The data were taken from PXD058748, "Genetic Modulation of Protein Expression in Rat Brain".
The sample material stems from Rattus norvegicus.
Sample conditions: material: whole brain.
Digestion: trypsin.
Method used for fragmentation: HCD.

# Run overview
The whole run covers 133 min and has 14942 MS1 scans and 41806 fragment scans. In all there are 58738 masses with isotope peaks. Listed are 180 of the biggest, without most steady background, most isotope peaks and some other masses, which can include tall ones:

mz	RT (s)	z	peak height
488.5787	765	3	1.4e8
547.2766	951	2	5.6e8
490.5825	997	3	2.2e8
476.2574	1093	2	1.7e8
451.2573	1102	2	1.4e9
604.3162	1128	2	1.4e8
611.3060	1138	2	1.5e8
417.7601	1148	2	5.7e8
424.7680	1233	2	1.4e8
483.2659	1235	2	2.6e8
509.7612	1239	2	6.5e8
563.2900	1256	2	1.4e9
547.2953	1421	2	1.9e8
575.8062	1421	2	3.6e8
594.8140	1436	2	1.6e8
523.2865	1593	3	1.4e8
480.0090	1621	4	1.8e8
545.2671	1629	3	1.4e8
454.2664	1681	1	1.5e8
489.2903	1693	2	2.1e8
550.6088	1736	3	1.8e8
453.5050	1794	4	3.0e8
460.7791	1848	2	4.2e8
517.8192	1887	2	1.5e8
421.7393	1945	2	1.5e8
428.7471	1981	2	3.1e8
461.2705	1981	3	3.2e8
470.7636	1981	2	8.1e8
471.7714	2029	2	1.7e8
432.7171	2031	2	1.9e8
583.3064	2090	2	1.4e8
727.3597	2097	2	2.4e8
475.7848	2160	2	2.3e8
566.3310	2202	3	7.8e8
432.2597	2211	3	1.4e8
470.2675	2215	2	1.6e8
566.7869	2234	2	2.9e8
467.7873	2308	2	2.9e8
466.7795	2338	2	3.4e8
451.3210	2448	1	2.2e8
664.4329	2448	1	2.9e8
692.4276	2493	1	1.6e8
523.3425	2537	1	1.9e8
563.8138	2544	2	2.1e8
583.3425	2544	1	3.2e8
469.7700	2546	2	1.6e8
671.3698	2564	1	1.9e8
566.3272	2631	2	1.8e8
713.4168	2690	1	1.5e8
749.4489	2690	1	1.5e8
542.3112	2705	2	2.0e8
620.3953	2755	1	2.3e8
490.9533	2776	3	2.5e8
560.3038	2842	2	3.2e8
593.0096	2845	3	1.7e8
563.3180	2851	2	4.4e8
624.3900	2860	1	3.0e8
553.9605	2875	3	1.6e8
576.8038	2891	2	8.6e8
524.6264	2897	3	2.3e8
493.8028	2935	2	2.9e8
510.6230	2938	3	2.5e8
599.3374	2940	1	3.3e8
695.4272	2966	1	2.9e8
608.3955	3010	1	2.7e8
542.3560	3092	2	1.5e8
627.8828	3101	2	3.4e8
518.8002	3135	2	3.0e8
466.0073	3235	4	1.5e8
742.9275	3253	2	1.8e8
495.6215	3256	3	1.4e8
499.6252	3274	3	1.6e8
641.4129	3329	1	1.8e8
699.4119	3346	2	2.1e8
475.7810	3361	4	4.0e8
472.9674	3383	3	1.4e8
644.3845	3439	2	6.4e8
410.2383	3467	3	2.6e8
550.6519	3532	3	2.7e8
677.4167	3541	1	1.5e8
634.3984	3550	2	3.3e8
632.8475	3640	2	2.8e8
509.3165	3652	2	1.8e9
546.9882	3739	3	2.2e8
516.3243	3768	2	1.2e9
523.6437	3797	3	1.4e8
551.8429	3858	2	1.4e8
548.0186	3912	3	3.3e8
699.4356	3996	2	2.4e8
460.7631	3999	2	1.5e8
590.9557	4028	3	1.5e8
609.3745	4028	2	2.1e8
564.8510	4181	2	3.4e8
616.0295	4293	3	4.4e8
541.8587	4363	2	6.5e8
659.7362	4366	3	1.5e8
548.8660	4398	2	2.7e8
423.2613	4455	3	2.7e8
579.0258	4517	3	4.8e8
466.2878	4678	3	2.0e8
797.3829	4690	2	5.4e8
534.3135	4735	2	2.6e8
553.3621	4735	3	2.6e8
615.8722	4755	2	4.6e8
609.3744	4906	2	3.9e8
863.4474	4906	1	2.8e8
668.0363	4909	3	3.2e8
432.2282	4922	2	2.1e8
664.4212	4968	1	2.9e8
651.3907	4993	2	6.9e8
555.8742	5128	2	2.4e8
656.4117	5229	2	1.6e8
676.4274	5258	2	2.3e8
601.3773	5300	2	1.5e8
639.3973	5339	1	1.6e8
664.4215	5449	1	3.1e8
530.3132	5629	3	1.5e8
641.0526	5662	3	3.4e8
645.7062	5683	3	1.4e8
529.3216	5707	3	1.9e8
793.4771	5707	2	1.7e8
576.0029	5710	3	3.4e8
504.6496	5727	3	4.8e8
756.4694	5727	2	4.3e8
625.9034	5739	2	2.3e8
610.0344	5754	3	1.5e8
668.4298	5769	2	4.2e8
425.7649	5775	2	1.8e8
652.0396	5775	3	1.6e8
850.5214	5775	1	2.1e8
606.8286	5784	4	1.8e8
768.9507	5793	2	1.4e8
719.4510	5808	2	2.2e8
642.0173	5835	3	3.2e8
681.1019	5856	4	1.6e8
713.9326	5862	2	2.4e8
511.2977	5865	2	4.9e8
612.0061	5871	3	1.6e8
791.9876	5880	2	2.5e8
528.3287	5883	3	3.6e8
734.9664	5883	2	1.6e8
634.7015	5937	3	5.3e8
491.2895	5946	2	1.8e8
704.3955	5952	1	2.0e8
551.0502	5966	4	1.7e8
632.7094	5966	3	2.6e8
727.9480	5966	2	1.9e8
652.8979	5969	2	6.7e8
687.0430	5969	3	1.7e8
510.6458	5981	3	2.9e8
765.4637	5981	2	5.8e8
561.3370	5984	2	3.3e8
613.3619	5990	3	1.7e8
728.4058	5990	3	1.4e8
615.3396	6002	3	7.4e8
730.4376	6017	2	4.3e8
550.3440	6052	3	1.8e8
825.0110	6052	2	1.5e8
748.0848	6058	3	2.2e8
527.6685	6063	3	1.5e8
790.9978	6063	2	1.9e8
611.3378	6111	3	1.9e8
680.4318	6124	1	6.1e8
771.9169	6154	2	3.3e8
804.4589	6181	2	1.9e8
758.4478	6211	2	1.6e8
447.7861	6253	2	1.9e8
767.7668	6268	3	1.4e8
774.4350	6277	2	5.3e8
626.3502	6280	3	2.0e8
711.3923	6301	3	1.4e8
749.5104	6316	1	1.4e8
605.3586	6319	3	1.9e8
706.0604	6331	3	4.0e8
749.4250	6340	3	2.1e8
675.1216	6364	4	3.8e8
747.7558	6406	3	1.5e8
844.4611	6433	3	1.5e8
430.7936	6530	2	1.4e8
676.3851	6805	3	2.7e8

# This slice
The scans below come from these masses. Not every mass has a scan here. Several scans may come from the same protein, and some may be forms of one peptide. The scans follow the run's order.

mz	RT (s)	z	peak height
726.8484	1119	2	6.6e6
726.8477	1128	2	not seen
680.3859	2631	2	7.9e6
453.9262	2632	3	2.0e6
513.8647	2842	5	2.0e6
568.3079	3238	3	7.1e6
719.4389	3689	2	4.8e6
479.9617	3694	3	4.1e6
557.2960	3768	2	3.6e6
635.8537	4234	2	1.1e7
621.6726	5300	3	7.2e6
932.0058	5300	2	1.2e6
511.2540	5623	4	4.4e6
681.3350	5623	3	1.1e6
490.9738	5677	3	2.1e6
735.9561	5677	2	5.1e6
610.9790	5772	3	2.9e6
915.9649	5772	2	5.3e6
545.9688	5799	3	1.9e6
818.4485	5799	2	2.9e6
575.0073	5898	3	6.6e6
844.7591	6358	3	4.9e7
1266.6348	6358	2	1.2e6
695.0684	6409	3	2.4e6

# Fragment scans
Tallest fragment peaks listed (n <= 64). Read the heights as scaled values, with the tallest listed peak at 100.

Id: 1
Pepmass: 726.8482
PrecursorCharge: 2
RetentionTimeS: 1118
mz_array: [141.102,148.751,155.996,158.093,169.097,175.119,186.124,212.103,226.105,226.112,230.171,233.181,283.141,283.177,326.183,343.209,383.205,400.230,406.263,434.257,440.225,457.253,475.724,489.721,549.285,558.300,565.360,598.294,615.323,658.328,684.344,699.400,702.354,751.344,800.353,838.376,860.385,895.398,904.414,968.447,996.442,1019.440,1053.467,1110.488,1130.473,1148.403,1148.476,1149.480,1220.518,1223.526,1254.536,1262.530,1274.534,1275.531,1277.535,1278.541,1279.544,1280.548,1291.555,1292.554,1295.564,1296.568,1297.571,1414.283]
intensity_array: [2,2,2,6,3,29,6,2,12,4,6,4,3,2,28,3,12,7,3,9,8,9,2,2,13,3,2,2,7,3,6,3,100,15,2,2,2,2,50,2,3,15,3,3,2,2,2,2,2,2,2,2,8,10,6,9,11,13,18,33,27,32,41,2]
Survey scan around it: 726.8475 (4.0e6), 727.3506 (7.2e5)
Sequence: (+304.21)-EDSDSGTGGPAR - 99%
Marked peaks:
| m/z | ion |
|---|---|
| 141.102 | PA-CO internal |
| 158.093 | y1-NH3 |
| 169.097 | PA internal |
| 175.119 | y1 |
| 212.103 | GGP internal |
| 283.141 | GGPA internal |
| 326.183 | y3-NH3 |
| 343.209 | y3 |
| 383.205 | y4-NH3 |
| 400.230 | y4 |
| 406.263 | a1 |
| 434.257 | b1 |
| 440.225 | y5-NH3 |
| 457.253 | y5 |
| 549.285 | b2 |
| 558.300 | y6 |
| 598.294 | y7-NH3 |
| 615.323 | y7 |
| 684.344 | y8-H2O |
| 702.354 | y8 |
| 751.344 | b4 |
| 800.353 | y9-NH3 |
| 838.376 | b5 |
| 895.398 | b6 |
| 904.414 | y10 |
| 968.447 | a7 |
| 996.442 | b7 |
| 1019.440 | y11 |
| 1053.467 | b8 |
| 1110.488 | b9 |

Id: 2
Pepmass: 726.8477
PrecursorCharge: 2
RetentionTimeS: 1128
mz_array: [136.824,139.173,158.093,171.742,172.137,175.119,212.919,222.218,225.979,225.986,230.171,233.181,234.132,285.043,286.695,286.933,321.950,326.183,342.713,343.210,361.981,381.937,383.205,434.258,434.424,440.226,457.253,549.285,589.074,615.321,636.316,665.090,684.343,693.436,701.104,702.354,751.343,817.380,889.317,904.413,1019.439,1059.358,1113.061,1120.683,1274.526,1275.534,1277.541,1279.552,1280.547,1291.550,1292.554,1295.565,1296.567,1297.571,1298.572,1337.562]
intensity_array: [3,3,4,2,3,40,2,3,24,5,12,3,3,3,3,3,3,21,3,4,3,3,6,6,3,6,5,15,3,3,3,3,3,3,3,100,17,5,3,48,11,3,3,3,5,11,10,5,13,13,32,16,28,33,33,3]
Same precursor as scan 1 and at about the same time. Shared peaks include that scan's b4, y1, y3, y5, y7, y8, y10 and y11.
Sequence: (+304.21)-EDSDSGTGGPAR - 99%
Marked peaks:
| m/z | ion |
|---|---|
| 158.093 | y1-NH3 |
| 175.119 | y1 |
| 326.183 | y3-NH3 |
| 343.210 | y3 |
| 383.205 | y4-NH3 |
| 434.258 | b1 |
| 440.226 | y5-NH3 |
| 457.253 | y5 |
| 549.285 | b2 |
| 615.321 | y7 |
| 636.316 | b3 |
| 684.343 | y8-H2O |
| 702.354 | y8 |
| 751.343 | b4 |
| 817.380 | y9 |
| 904.413 | y10 |
| 1019.439 | y11 |

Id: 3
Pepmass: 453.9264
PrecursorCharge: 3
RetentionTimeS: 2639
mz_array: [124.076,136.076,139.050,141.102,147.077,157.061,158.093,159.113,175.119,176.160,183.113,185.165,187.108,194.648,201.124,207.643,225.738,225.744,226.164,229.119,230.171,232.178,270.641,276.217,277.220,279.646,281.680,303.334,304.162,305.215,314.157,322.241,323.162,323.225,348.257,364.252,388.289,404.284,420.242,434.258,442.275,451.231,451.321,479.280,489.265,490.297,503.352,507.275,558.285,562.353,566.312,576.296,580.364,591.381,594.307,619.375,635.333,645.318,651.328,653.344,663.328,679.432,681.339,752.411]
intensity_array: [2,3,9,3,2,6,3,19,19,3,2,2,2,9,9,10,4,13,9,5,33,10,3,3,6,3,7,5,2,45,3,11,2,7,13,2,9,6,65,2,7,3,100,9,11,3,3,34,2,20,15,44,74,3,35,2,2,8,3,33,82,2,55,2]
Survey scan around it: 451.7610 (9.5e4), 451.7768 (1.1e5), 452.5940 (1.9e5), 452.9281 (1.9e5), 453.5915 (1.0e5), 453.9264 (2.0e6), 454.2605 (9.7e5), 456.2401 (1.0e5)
Sequence: (+304.21)-DSSSVEK(+304.21) - 95%
Marked peaks:
| m/z | ion |
|---|---|
| 159.113 | SV-CO internal |
| 187.108 | SV internal |
| 201.124 | VE-CO internal |
| 226.164 | y1²⁺ |
| 229.119 | VE internal |
| 281.680 | y2-H2O²⁺ |
| 305.215 | cleaved tag |
| 420.242 | b1 |
| 451.321 | y1 |
| 479.280 | a2 |
| 489.265 | b2-H2O |
| 507.275 | b2 |
| 562.353 | y2-H2O |
| 566.312 | a3 |
| 576.296 | b3-H2O |
| 580.364 | y2 |
| 594.307 | b3 |
| 653.344 | a4 |
| 663.328 | b4-H2O |
| 679.432 | y3 |
| 681.339 | b4 |

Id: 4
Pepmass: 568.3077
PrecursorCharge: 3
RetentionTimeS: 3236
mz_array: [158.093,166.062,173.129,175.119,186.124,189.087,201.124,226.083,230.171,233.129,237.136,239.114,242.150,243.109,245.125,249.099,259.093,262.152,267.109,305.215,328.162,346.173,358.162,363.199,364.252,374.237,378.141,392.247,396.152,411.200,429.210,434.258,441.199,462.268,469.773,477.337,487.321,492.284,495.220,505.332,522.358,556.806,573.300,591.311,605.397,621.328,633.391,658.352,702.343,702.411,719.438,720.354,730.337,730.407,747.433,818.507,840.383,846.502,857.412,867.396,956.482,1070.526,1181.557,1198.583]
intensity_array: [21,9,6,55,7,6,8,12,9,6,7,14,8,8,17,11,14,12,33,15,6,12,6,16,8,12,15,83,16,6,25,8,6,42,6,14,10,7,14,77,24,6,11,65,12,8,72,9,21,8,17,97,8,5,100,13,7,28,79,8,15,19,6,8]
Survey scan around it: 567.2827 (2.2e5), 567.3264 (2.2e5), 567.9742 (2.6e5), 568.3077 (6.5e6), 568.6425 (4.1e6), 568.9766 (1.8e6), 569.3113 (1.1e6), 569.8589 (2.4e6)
Sequence: (+304.21)-SLQNVHEEVTSR - 99%
Marked peaks:
| m/z | ion |
|---|---|
| 158.093 | y1-NH3 |
| 173.129 | VT-CO internal |
| 175.119 | y1 |
| 189.087 | TS internal |
| 201.124 | VT internal |
| 237.136 | VH internal |
| 239.114 | HE-CO internal |
| 242.150 | LQ internal |
| 243.109 | QN internal |
| 245.125 | y2-NH3 |
| 249.099 | HE-H2O internal |
| 259.093 | EE internal |
| 262.152 | y2 |
| 267.109 | HE internal |
| 305.215 | cleaved tag |
| 346.173 | y3-NH3 |
| 358.162 | EEV internal |
| 363.199 | y3 |
| 364.252 | a1 |
| 378.141 | HEE-H2O internal |
| 392.247 | b1 |
| 396.152 | HEE internal |
| 429.210 | y7²⁺ |
| 462.268 | y4 |
| 477.337 | a2 |
| 487.321 | b2-H2O |
| 492.284 | b6²⁺ |
| 495.220 | VHEE internal |
| 505.332 | b2 |
| 556.806 | b7²⁺ |
| 573.300 | y5-H2O |
| 591.311 | y5 |
| 605.397 | a3 |
| 621.328 | b8²⁺ |
| 633.391 | b3 |
| 702.343 | y6-H2O |
| 719.438 | a4 |
| 720.354 | y6 |
| 730.407 | b4-NH3 |
| 747.433 | b4 |
| 818.507 | a5 |
| 840.383 | y7-NH3 |
| 846.502 | b5 |
| 857.412 | y7 |
| 956.482 | y8 |
| 1070.526 | y9 |
| 1181.557 | y10-NH3 |
| 1198.583 | y10 |

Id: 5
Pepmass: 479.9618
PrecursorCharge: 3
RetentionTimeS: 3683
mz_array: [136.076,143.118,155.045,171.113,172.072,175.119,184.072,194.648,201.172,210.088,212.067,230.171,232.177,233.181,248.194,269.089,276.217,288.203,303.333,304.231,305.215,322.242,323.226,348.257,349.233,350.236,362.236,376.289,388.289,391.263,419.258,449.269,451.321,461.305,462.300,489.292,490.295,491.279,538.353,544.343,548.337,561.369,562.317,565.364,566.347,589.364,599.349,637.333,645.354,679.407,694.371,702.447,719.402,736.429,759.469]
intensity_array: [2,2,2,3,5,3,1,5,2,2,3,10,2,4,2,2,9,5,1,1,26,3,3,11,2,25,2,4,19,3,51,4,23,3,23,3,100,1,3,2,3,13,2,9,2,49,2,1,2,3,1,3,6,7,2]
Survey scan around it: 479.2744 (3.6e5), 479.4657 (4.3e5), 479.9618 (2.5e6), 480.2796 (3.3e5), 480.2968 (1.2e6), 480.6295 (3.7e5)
Sequence: (+304.21)-NAVIGNNK(+304.21) - 99%
Marked peaks:
| m/z | ion |
|---|---|
| 143.118 | AV-CO internal |
| 171.113 | AV internal |
| 172.072 | GN internal |
| 305.215 | cleaved tag |
| 391.263 | a1 |
| 419.258 | b1 |
| 451.321 | y1 |
| 462.300 | a2 |
| 490.295 | b2 |
| 548.337 | y2-NH3 |
| 561.369 | a3 |
| 565.364 | y2 |
| 589.364 | b3 |
| 679.407 | y3 |
| 702.447 | b4 |
| 719.402 | y4-NH3 |
| 736.429 | y4 |
| 759.469 | b5 |

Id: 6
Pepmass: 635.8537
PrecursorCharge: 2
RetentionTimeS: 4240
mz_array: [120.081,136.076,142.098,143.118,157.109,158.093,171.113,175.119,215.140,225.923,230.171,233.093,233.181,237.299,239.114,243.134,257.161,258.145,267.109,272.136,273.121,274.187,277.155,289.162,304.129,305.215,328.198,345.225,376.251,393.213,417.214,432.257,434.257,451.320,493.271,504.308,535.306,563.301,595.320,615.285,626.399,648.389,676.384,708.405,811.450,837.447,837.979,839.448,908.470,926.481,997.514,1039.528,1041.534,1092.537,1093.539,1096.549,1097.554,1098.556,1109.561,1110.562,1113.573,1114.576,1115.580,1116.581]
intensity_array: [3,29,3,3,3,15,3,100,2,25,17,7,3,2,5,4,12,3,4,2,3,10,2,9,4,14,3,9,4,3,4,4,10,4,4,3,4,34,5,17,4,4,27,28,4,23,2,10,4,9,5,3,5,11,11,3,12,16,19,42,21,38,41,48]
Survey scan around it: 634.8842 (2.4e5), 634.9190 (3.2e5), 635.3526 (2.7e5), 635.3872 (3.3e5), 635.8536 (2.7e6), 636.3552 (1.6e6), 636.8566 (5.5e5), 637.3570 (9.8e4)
Sequence: (+304.21)-EEIYSAVR - 99%
Marked peaks:
| m/z | ion |
|---|---|
| 136.076 | immonium Y |
| 143.118 | AV-CO internal |
| 157.109 | y1-H2O |
| 158.093 | y1-NH3 |
| 171.113 | AV internal |
| 175.119 | y1 |
| 215.140 | EI-CO internal |
| 243.134 | EI internal |
| 257.161 | y2-NH3 |
| 258.145 | SAV internal |
| 274.187 | y2 |
| 277.155 | IY internal |
| 305.215 | cleaved tag |
| 328.198 | y3-NH3 |
| 345.225 | y3 |
| 432.257 | y4 |
| 434.257 | b1 |
| 535.306 | a2 |
| 563.301 | b2 |
| 595.320 | y5 |
| 648.389 | a3 |
| 676.384 | b3 |
| 708.405 | y6 |
| 811.450 | a4 |
| 837.447 | y7 |
| 839.448 | b4 |
| 908.470 | b5-H2O |
| 926.481 | b5 |
| 997.514 | b6 |

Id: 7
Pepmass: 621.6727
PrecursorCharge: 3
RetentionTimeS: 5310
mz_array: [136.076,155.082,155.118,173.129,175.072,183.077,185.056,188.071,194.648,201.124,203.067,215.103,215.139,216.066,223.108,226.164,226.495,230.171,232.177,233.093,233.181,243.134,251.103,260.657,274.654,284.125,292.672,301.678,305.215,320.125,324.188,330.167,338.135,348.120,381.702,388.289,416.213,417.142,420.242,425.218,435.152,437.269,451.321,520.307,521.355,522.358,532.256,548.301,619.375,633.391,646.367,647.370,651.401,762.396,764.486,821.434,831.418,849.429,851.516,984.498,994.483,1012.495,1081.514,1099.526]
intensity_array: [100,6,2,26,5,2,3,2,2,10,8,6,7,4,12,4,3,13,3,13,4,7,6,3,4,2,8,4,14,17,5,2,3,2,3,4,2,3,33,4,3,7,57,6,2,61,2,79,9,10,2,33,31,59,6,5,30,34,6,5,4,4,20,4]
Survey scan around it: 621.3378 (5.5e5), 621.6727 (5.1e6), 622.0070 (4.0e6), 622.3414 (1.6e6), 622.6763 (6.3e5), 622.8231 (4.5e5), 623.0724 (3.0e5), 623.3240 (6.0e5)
Sequence: (+304.21)-DQVDSYSLEAK(+304.21) - 99%
Marked peaks:
| m/z | ion |
|---|---|
| 136.076 | immonium Y |
| 173.129 | SL-CO internal |
| 175.072 | DS-CO internal |
| 185.056 | DS-H2O internal |
| 201.124 | SL internal |
| 203.067 | DS internal |
| 215.103 | VD internal |
| 215.139 | LE-CO internal |
| 223.108 | SY-CO internal |
| 226.164 | y1²⁺ |
| 233.093 | SY-H2O internal |
| 243.134 | LE internal |
| 251.103 | SY internal |
| 305.215 | cleaved tag |
| 320.125 | SYS-H2O internal |
| 330.167 | SLE internal |
| 338.135 | SYS internal |
| 420.242 | b1 |
| 451.321 | y1 |
| 520.307 | a2 |
| 522.358 | y2 |
| 548.301 | b2 |
| 619.375 | a3 |
| 633.391 | y3-H2O |
| 647.370 | b3 |
| 651.401 | y3 |
| 762.396 | b4 |
| 764.486 | y4 |
| 821.434 | a5 |
| 831.418 | b5-H2O |
| 849.429 | b5 |
| 851.516 | y5 |
| 984.498 | a6 |
| 994.483 | b6-H2O |
| 1012.495 | b6 |
| 1081.514 | b7-H2O |
| 1099.526 | b7 |

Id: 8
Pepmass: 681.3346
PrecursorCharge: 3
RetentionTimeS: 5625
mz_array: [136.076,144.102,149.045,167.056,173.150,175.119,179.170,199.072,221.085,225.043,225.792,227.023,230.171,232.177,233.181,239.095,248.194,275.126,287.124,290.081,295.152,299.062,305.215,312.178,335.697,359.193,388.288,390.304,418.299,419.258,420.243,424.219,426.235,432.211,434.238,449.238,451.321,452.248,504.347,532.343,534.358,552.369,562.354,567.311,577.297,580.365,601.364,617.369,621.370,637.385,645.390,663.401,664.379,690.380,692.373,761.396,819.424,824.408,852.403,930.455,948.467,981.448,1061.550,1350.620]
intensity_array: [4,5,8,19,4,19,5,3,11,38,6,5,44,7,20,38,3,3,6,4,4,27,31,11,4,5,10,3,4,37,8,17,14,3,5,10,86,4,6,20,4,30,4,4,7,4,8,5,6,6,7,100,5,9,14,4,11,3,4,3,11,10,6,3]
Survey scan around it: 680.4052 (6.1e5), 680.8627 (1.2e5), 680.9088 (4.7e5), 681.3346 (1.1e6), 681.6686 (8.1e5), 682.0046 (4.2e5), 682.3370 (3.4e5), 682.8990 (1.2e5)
Sequence: (+304.21)-NLC(+57.02)C(+57.02)ELEELQHHR - 99%
Marked peaks:
| m/z | ion |
|---|---|
| 175.119 | y1 |
| 295.152 | y2-NH3 |
| 305.215 | cleaved tag |
| 312.178 | y2 |
| 419.258 | b1 |
| 432.211 | y3-NH3 |
| 449.238 | y3 |
| 504.347 | a2 |
| 532.343 | b2 |
| 577.297 | y4 |
| 664.379 | a3 |
| 690.380 | y5 |
| 692.373 | b3 |
| 819.424 | y6 |
| 824.408 | a4 |
| 852.403 | b4 |
| 930.455 | y7-H2O |
| 948.467 | y7 |
| 981.448 | b5 |
| 1061.550 | y8 |
| 1350.620 | y10 |

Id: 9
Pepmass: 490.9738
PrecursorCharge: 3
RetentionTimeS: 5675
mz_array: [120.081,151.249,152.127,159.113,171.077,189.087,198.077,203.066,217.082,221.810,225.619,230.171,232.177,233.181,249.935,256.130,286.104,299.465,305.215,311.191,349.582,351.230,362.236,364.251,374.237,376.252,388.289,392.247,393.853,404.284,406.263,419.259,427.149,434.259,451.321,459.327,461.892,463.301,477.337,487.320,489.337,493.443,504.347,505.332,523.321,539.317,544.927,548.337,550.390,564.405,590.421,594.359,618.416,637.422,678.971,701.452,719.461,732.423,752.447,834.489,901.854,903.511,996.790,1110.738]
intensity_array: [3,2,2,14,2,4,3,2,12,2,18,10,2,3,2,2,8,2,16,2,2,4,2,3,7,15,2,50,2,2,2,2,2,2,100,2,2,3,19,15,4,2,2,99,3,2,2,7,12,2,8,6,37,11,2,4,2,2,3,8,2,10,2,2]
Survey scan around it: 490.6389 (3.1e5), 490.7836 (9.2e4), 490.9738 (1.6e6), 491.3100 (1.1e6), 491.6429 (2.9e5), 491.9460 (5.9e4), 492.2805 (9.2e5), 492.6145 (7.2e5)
Sequence: (+304.21)-SIITDSVK(+304.21) - 99%
Marked peaks:
| m/z | ion |
|---|---|
| 189.087 | TD-CO internal |
| 203.066 | DS internal |
| 217.082 | TD internal |
| 305.215 | cleaved tag |
| 364.251 | a1 |
| 392.247 | b1 |
| 451.321 | y1 |
| 477.337 | a2 |
| 487.320 | b2-H2O |
| 505.332 | b2 |
| 550.390 | y2 |
| 590.421 | a3 |
| 618.416 | b3 |
| 637.422 | y3 |
| 701.452 | b4-H2O |
| 719.461 | b4 |
| 752.447 | y4 |
| 834.489 | b5 |
| 903.511 | b6-H2O |

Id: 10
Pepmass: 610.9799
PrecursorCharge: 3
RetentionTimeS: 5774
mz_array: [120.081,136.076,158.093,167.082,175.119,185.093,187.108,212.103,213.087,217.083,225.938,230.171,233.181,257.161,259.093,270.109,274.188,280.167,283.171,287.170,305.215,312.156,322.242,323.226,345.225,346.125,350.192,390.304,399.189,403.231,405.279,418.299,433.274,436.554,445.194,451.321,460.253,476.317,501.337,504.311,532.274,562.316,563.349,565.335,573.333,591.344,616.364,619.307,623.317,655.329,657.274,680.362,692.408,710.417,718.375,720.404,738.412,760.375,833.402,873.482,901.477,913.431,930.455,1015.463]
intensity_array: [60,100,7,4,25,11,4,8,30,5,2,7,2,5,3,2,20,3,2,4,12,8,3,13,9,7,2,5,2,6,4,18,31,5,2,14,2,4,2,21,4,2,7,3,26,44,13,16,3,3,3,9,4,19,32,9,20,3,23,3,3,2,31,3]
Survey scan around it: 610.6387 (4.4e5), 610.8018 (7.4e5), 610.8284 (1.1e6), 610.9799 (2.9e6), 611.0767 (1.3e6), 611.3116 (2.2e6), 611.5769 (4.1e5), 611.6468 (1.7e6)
Sequence: (+304.21)-QASFYPDVSEEVR - 99%
Marked peaks:
| m/z | ion |
|---|---|
| 120.081 | immonium F |
| 136.076 | immonium Y |
| 158.093 | y1-NH3 |
| 175.119 | y1 |
| 185.093 | PD-CO internal |
| 187.108 | VS internal |
| 213.087 | PD internal |
| 217.083 | SE internal |
| 257.161 | y2-NH3 |
| 259.093 | EE internal |
| 274.188 | y2 |
| 305.215 | cleaved tag |
| 312.156 | PDV internal |
| 346.125 | SEE internal |
| 399.189 | PDVS internal |
| 403.231 | y3 |
| 405.279 | a1 |
| 433.274 | b1 |
| 445.194 | VSEE internal |
| 476.317 | a2 |
| 504.311 | b2 |
| 532.274 | y4 |
| 563.349 | a3 |
| 573.333 | b3-H2O |
| 591.344 | b3 |
| 619.307 | y5 |
| 657.274 | PDVSEE internal |
| 710.417 | a4 |
| 718.375 | y6 |
| 720.404 | b4-H2O |
| 738.412 | b4 |
| 833.402 | y7 |
| 873.482 | a5 |
| 901.477 | b5 |
| 913.431 | y8-NH3 |
| 930.455 | y8 |

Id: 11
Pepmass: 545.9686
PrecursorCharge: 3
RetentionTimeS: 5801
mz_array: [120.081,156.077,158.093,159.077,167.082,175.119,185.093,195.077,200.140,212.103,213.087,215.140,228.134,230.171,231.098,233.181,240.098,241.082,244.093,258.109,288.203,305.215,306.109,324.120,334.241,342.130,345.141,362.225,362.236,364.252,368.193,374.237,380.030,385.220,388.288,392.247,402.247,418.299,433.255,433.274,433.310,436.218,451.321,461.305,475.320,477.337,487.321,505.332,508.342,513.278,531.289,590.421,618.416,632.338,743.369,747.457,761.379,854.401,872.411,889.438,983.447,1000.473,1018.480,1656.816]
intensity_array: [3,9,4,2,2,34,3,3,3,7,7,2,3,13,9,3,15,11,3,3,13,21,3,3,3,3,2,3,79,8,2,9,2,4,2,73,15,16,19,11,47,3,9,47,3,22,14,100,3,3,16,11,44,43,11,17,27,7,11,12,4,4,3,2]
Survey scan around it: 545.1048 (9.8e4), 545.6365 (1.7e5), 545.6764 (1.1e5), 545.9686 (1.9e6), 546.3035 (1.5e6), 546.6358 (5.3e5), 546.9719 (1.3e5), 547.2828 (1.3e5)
Sequence: (+304.21)-SLLEQETENLR - 99%
Marked peaks:
| m/z | ion |
|---|---|
| 158.093 | y1-NH3 |
| 175.119 | y1 |
| 200.140 | NL-CO internal |
| 213.087 | ET-H2O internal |
| 228.134 | NL internal |
| 231.098 | ET internal |
| 240.098 | EQ-H2O internal |
| 244.093 | EN internal |
| 258.109 | EQ internal |
| 288.203 | y2 |
| 305.215 | cleaved tag |
| 345.141 | TEN internal |
| 364.252 | a1 |
| 385.220 | y3-NH3 |
| 392.247 | b1 |
| 402.247 | y3 |
| 436.218 | y7-H2O²⁺ |
| 477.337 | a2 |
| 487.321 | b2-H2O |
| 505.332 | b2 |
| 513.278 | y4-H2O |
| 531.289 | y4 |
| 590.421 | a3 |
| 618.416 | b3 |
| 632.338 | y5 |
| 743.369 | y6-H2O |
| 747.457 | b4 |
| 761.379 | y6 |
| 872.411 | y7-NH3 |
| 889.438 | y7 |
| 1000.473 | y8-H2O |
| 1018.480 | y8 |

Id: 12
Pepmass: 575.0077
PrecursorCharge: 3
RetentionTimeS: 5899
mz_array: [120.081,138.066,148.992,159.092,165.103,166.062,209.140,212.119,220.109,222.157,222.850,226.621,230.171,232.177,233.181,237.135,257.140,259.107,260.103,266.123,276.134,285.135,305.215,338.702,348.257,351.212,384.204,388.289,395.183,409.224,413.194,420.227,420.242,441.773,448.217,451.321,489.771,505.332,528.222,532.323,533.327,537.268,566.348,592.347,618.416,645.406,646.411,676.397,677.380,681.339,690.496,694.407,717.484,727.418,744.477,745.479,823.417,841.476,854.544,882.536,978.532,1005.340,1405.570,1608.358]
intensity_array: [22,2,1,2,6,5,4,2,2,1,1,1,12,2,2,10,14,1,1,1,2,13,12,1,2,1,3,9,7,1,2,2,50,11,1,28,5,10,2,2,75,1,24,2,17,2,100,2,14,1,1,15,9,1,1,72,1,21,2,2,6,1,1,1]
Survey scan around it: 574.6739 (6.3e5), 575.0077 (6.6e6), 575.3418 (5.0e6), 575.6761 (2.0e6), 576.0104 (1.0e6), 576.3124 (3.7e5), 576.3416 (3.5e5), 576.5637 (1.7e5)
Sequence: (+304.21)-DLIVHFQDK(+304.21) - 99%
Marked peaks:
| m/z | ion |
|---|---|
| 120.081 | immonium F |
| 209.140 | VH-CO internal |
| 237.135 | VH internal |
| 257.140 | HF-CO internal |
| 276.134 | FQ internal |
| 285.135 | HF internal |
| 305.215 | cleaved tag |
| 338.702 | y3-H2O²⁺ |
| 384.204 | VHF internal |
| 413.194 | HFQ internal |
| 420.242 | b1 |
| 441.773 | b5²⁺ |
| 451.321 | y1 |
| 489.771 | y5²⁺ |
| 505.332 | a2 |
| 528.222 | HFQD internal |
| 533.327 | b2 |
| 566.348 | y2 |
| 618.416 | a3 |
| 646.411 | b3 |
| 676.397 | y3-H2O |
| 677.380 | y3-NH3 |
| 694.407 | y3 |
| 717.484 | a4 |
| 745.479 | b4 |
| 841.476 | y4 |
| 854.544 | a5 |
| 882.536 | b5 |
| 978.532 | y5 |

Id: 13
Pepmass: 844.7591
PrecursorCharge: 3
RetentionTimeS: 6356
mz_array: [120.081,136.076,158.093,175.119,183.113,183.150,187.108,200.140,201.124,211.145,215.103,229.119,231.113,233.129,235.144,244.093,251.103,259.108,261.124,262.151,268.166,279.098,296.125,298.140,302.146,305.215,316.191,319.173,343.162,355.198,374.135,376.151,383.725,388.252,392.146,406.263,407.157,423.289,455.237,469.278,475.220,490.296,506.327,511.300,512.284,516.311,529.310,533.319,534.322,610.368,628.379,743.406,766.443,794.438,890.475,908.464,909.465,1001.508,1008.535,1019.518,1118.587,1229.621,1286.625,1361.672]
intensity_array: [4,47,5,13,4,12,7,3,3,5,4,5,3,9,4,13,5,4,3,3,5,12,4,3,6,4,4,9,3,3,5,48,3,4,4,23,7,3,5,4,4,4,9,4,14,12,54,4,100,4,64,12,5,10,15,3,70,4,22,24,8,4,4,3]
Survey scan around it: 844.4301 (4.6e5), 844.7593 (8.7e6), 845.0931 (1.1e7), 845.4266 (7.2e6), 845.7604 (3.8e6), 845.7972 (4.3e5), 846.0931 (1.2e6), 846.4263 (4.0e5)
Sequence: (+304.21)-TQPYDVYDQVEFDVPIGSR - 99%
Marked peaks:
| m/z | ion |
|---|---|
| 120.081 | immonium F |
| 136.076 | immonium Y |
| 158.093 | y1-NH3 |
| 175.119 | y1 |
| 183.150 | PI-CO internal |
| 187.108 | DV-CO internal |
| 201.124 | VE-CO internal |
| 211.145 | PI internal |
| 215.103 | DV internal |
| 229.119 | VE internal |
| 233.129 | PY-CO internal |
| 244.093 | DQ internal |
| 251.103 | YD-CO internal |
| 261.124 | PY internal |
| 262.151 | y2 |
| 268.166 | PIG internal |
| 279.098 | YD internal |
| 302.146 | y3-NH3 |
| 305.215 | cleaved tag |
| 319.173 | y3 |
| 343.162 | DQV internal |
| 355.198 | PIGS internal |
| 374.135 | EFD-H2O internal |
| 376.151 | PYD internal |
| 392.146 | EFD internal |
| 406.263 | b1 |
| 407.157 | YDQ internal |
| 475.220 | PYDV internal |
| 506.327 | a2 |
| 511.300 | y5-H2O |
| 512.284 | y5-NH3 |
| 516.311 | b2-H2O |
| 529.310 | y5 |
| 534.322 | b2 |
| 610.368 | y6-H2O |
| 628.379 | y6 |
| 743.406 | y7 |
| 766.443 | a4 |
| 794.438 | b4 |
| 890.475 | y8 |
| 909.465 | b5 |
| 1001.508 | y9-H2O |
| 1008.535 | b6 |
| 1019.518 | y9 |
| 1118.587 | y10 |
| 1229.621 | y11-NH3 |
| 1286.625 | b8 |
| 1361.672 | y12 |

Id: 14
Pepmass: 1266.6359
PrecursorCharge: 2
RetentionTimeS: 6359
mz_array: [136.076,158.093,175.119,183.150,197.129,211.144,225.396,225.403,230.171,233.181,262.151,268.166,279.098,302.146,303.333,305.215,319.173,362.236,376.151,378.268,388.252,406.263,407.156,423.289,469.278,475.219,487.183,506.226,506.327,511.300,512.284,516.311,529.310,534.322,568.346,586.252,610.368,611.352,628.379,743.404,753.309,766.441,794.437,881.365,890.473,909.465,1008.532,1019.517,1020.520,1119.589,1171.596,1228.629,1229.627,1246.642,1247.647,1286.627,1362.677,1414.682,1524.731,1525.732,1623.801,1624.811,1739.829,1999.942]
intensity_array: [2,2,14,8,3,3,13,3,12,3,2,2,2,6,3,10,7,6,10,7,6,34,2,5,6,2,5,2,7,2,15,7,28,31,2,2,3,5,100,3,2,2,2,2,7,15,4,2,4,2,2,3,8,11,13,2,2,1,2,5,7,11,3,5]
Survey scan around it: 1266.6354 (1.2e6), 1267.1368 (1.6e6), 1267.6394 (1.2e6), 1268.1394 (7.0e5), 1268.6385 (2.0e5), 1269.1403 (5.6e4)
The same neutral mass as scan 13, in a different charge state and at about the same time. The peaks in common include that scan's y1, y2, y3, y5, y6, y7, y8 and y9.
Sequence: (+304.21)-TQPYDVYDQVEFDVPIGSR - 99%
Marked peaks:
| m/z | ion |
|---|---|
| 136.076 | immonium Y |
| 158.093 | y1-NH3 |
| 175.119 | y1 |
| 183.150 | PI-CO internal |
| 197.129 | VP internal |
| 211.144 | PI internal |
| 262.151 | y2 |
| 268.166 | PIG internal |
| 279.098 | YD internal |
| 302.146 | y3-NH3 |
| 305.215 | cleaved tag |
| 319.173 | y3 |
| 376.151 | PYD internal |
| 378.268 | a1 |
| 406.263 | b1 |
| 407.156 | YDQ internal |
| 475.219 | PYDV internal |
| 506.226 | VYDQ internal |
| 506.327 | a2 |
| 511.300 | y5-H2O |
| 512.284 | y5-NH3 |
| 516.311 | b2-H2O |
| 529.310 | y5 |
| 534.322 | b2 |
| 610.368 | y6-H2O |
| 611.352 | y6-NH3 |
| 628.379 | y6 |
| 743.404 | y7 |
| 753.309 | PYDVYD internal |
| 766.441 | a4 |
| 794.437 | b4 |
| 890.473 | y8 |
| 909.465 | b5 |
| 1008.532 | b6 |
| 1019.517 | y9 |
| 1171.596 | b7 |
| 1228.629 | y11-H2O |
| 1229.627 | y11-NH3 |
| 1246.642 | y11 |
| 1247.647 | y11 M+1 |
| 1286.627 | b8 |
| 1414.682 | b9 |
| 1524.731 | y13 |
| 1623.801 | y14 |
| 1624.811 | y14 M+1 |

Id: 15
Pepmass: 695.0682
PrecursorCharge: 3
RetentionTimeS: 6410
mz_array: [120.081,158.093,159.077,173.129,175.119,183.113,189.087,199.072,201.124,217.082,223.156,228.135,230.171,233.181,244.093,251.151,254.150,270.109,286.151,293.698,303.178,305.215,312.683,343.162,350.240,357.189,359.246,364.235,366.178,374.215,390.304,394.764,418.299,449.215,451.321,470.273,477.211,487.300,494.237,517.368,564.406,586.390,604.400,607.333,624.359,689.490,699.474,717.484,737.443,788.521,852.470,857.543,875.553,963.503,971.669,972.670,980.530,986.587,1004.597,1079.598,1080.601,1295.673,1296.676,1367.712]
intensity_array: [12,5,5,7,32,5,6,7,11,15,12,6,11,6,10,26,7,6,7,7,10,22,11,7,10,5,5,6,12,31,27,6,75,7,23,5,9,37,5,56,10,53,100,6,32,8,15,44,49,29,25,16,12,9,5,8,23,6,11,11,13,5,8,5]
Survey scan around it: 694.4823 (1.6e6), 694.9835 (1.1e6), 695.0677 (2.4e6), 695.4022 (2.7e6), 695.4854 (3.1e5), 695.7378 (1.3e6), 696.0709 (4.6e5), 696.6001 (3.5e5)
Sequence: (+304.21)-LVSLASEVQDLHLAQR - 99%
Marked peaks:
| m/z | ion |
|---|---|
| 158.093 | y1-NH3 |
| 159.077 | AS internal |
| 173.129 | SL-CO internal |
| 175.119 | y1 |
| 183.113 | SL-H2O internal |
| 189.087 | SE-CO internal |
| 199.072 | SE-H2O internal |
| 201.124 | SL internal |
| 217.082 | SE internal |
| 223.156 | LH-CO internal |
| 228.135 | VQ internal |
| 244.093 | QD internal |
| 251.151 | LH internal |
| 286.151 | y2-NH3 |
| 303.178 | y2 |
| 305.215 | cleaved tag |
| 312.683 | y5²⁺ |
| 343.162 | VQD internal |
| 357.189 | y3-NH3 |
| 364.235 | LHL internal |
| 366.178 | DLH internal |
| 374.215 | y3 |
| 390.304 | a1 |
| 418.299 | b1 |
| 470.273 | y4-NH3 |
| 487.300 | y4 |
| 494.237 | QDLH internal |
| 517.368 | b2 |
| 586.390 | b3-H2O |
| 604.400 | b3 |
| 607.333 | y5-NH3 |
| 624.359 | y5 |
| 689.490 | a4 |
| 699.474 | b4-H2O |
| 717.484 | b4 |
| 737.443 | y6 |
| 788.521 | b5 |
| 852.470 | y7 |
| 857.543 | b6-H2O |
| 875.553 | b6 |
| 963.503 | y8-NH3 |
| 980.530 | y8 |
| 986.587 | b7-H2O |
| 1004.597 | b7 |
| 1079.598 | y9 |
| 1080.601 | y9 M+1 |
| 1295.673 | y11 |

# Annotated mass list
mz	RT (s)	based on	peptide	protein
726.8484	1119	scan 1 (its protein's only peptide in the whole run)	(+304.21)-EDSDSGTGGPAR	Ttc9b (rests on one peptide)
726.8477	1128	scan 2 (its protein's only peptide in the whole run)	(+304.21)-EDSDSGTGGPAR	Ttc9b (rests on one peptide)
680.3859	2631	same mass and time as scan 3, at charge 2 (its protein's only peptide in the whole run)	(+304.21)-DSSSVEK(+304.21)	Hnrnpab (rests on one peptide)
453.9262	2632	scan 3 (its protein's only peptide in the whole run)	(+304.21)-DSSSVEK(+304.21)	Hnrnpab (rests on one peptide)
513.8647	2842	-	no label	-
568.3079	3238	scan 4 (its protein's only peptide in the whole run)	(+304.21)-SLQNVHEEVTSR	As3mt (rests on one peptide)
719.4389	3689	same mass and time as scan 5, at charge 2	(+304.21)-NAVIGNNK(+304.21)	Armc8
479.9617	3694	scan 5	(+304.21)-NAVIGNNK(+304.21)	Armc8
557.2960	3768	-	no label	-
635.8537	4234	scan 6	(+304.21)-EEIYSAVR	Hsd17b11
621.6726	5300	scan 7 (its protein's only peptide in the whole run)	(+304.21)-DQVDSYSLEAK(+304.21)	Eml1 (rests on one peptide)
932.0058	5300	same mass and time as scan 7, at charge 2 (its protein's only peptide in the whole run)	(+304.21)-DQVDSYSLEAK(+304.21)	Eml1 (rests on one peptide)
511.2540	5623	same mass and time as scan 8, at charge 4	(+304.21)-NLC(+57.02)C(+57.02)ELEELQHHR	Ccdc136
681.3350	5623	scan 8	(+304.21)-NLC(+57.02)C(+57.02)ELEELQHHR	Ccdc136
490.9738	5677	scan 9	(+304.21)-SIITDSVK(+304.21)	Ipo9
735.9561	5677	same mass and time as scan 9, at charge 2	(+304.21)-SIITDSVK(+304.21)	Ipo9
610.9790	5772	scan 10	(+304.21)-QASFYPDVSEEVR	Tln2
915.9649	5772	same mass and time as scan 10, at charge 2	(+304.21)-QASFYPDVSEEVR	Tln2
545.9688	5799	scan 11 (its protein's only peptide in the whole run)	(+304.21)-SLLEQETENLR	Rb1cc1 (rests on one peptide)
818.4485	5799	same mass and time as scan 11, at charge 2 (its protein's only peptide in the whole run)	(+304.21)-SLLEQETENLR	Rb1cc1 (rests on one peptide)
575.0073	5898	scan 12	(+304.21)-DLIVHFQDK(+304.21)	Vps8
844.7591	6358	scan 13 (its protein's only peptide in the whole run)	(+304.21)-TQPYDVYDQVEFDVPIGSR	Ndufs2 (rests on one peptide)
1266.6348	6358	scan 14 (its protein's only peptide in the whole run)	(+304.21)-TQPYDVYDQVEFDVPIGSR	Ndufs2 (rests on one peptide)
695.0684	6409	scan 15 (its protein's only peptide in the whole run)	(+304.21)-LVSLASEVQDLHLAQR	Mboat7 (rests on one peptide)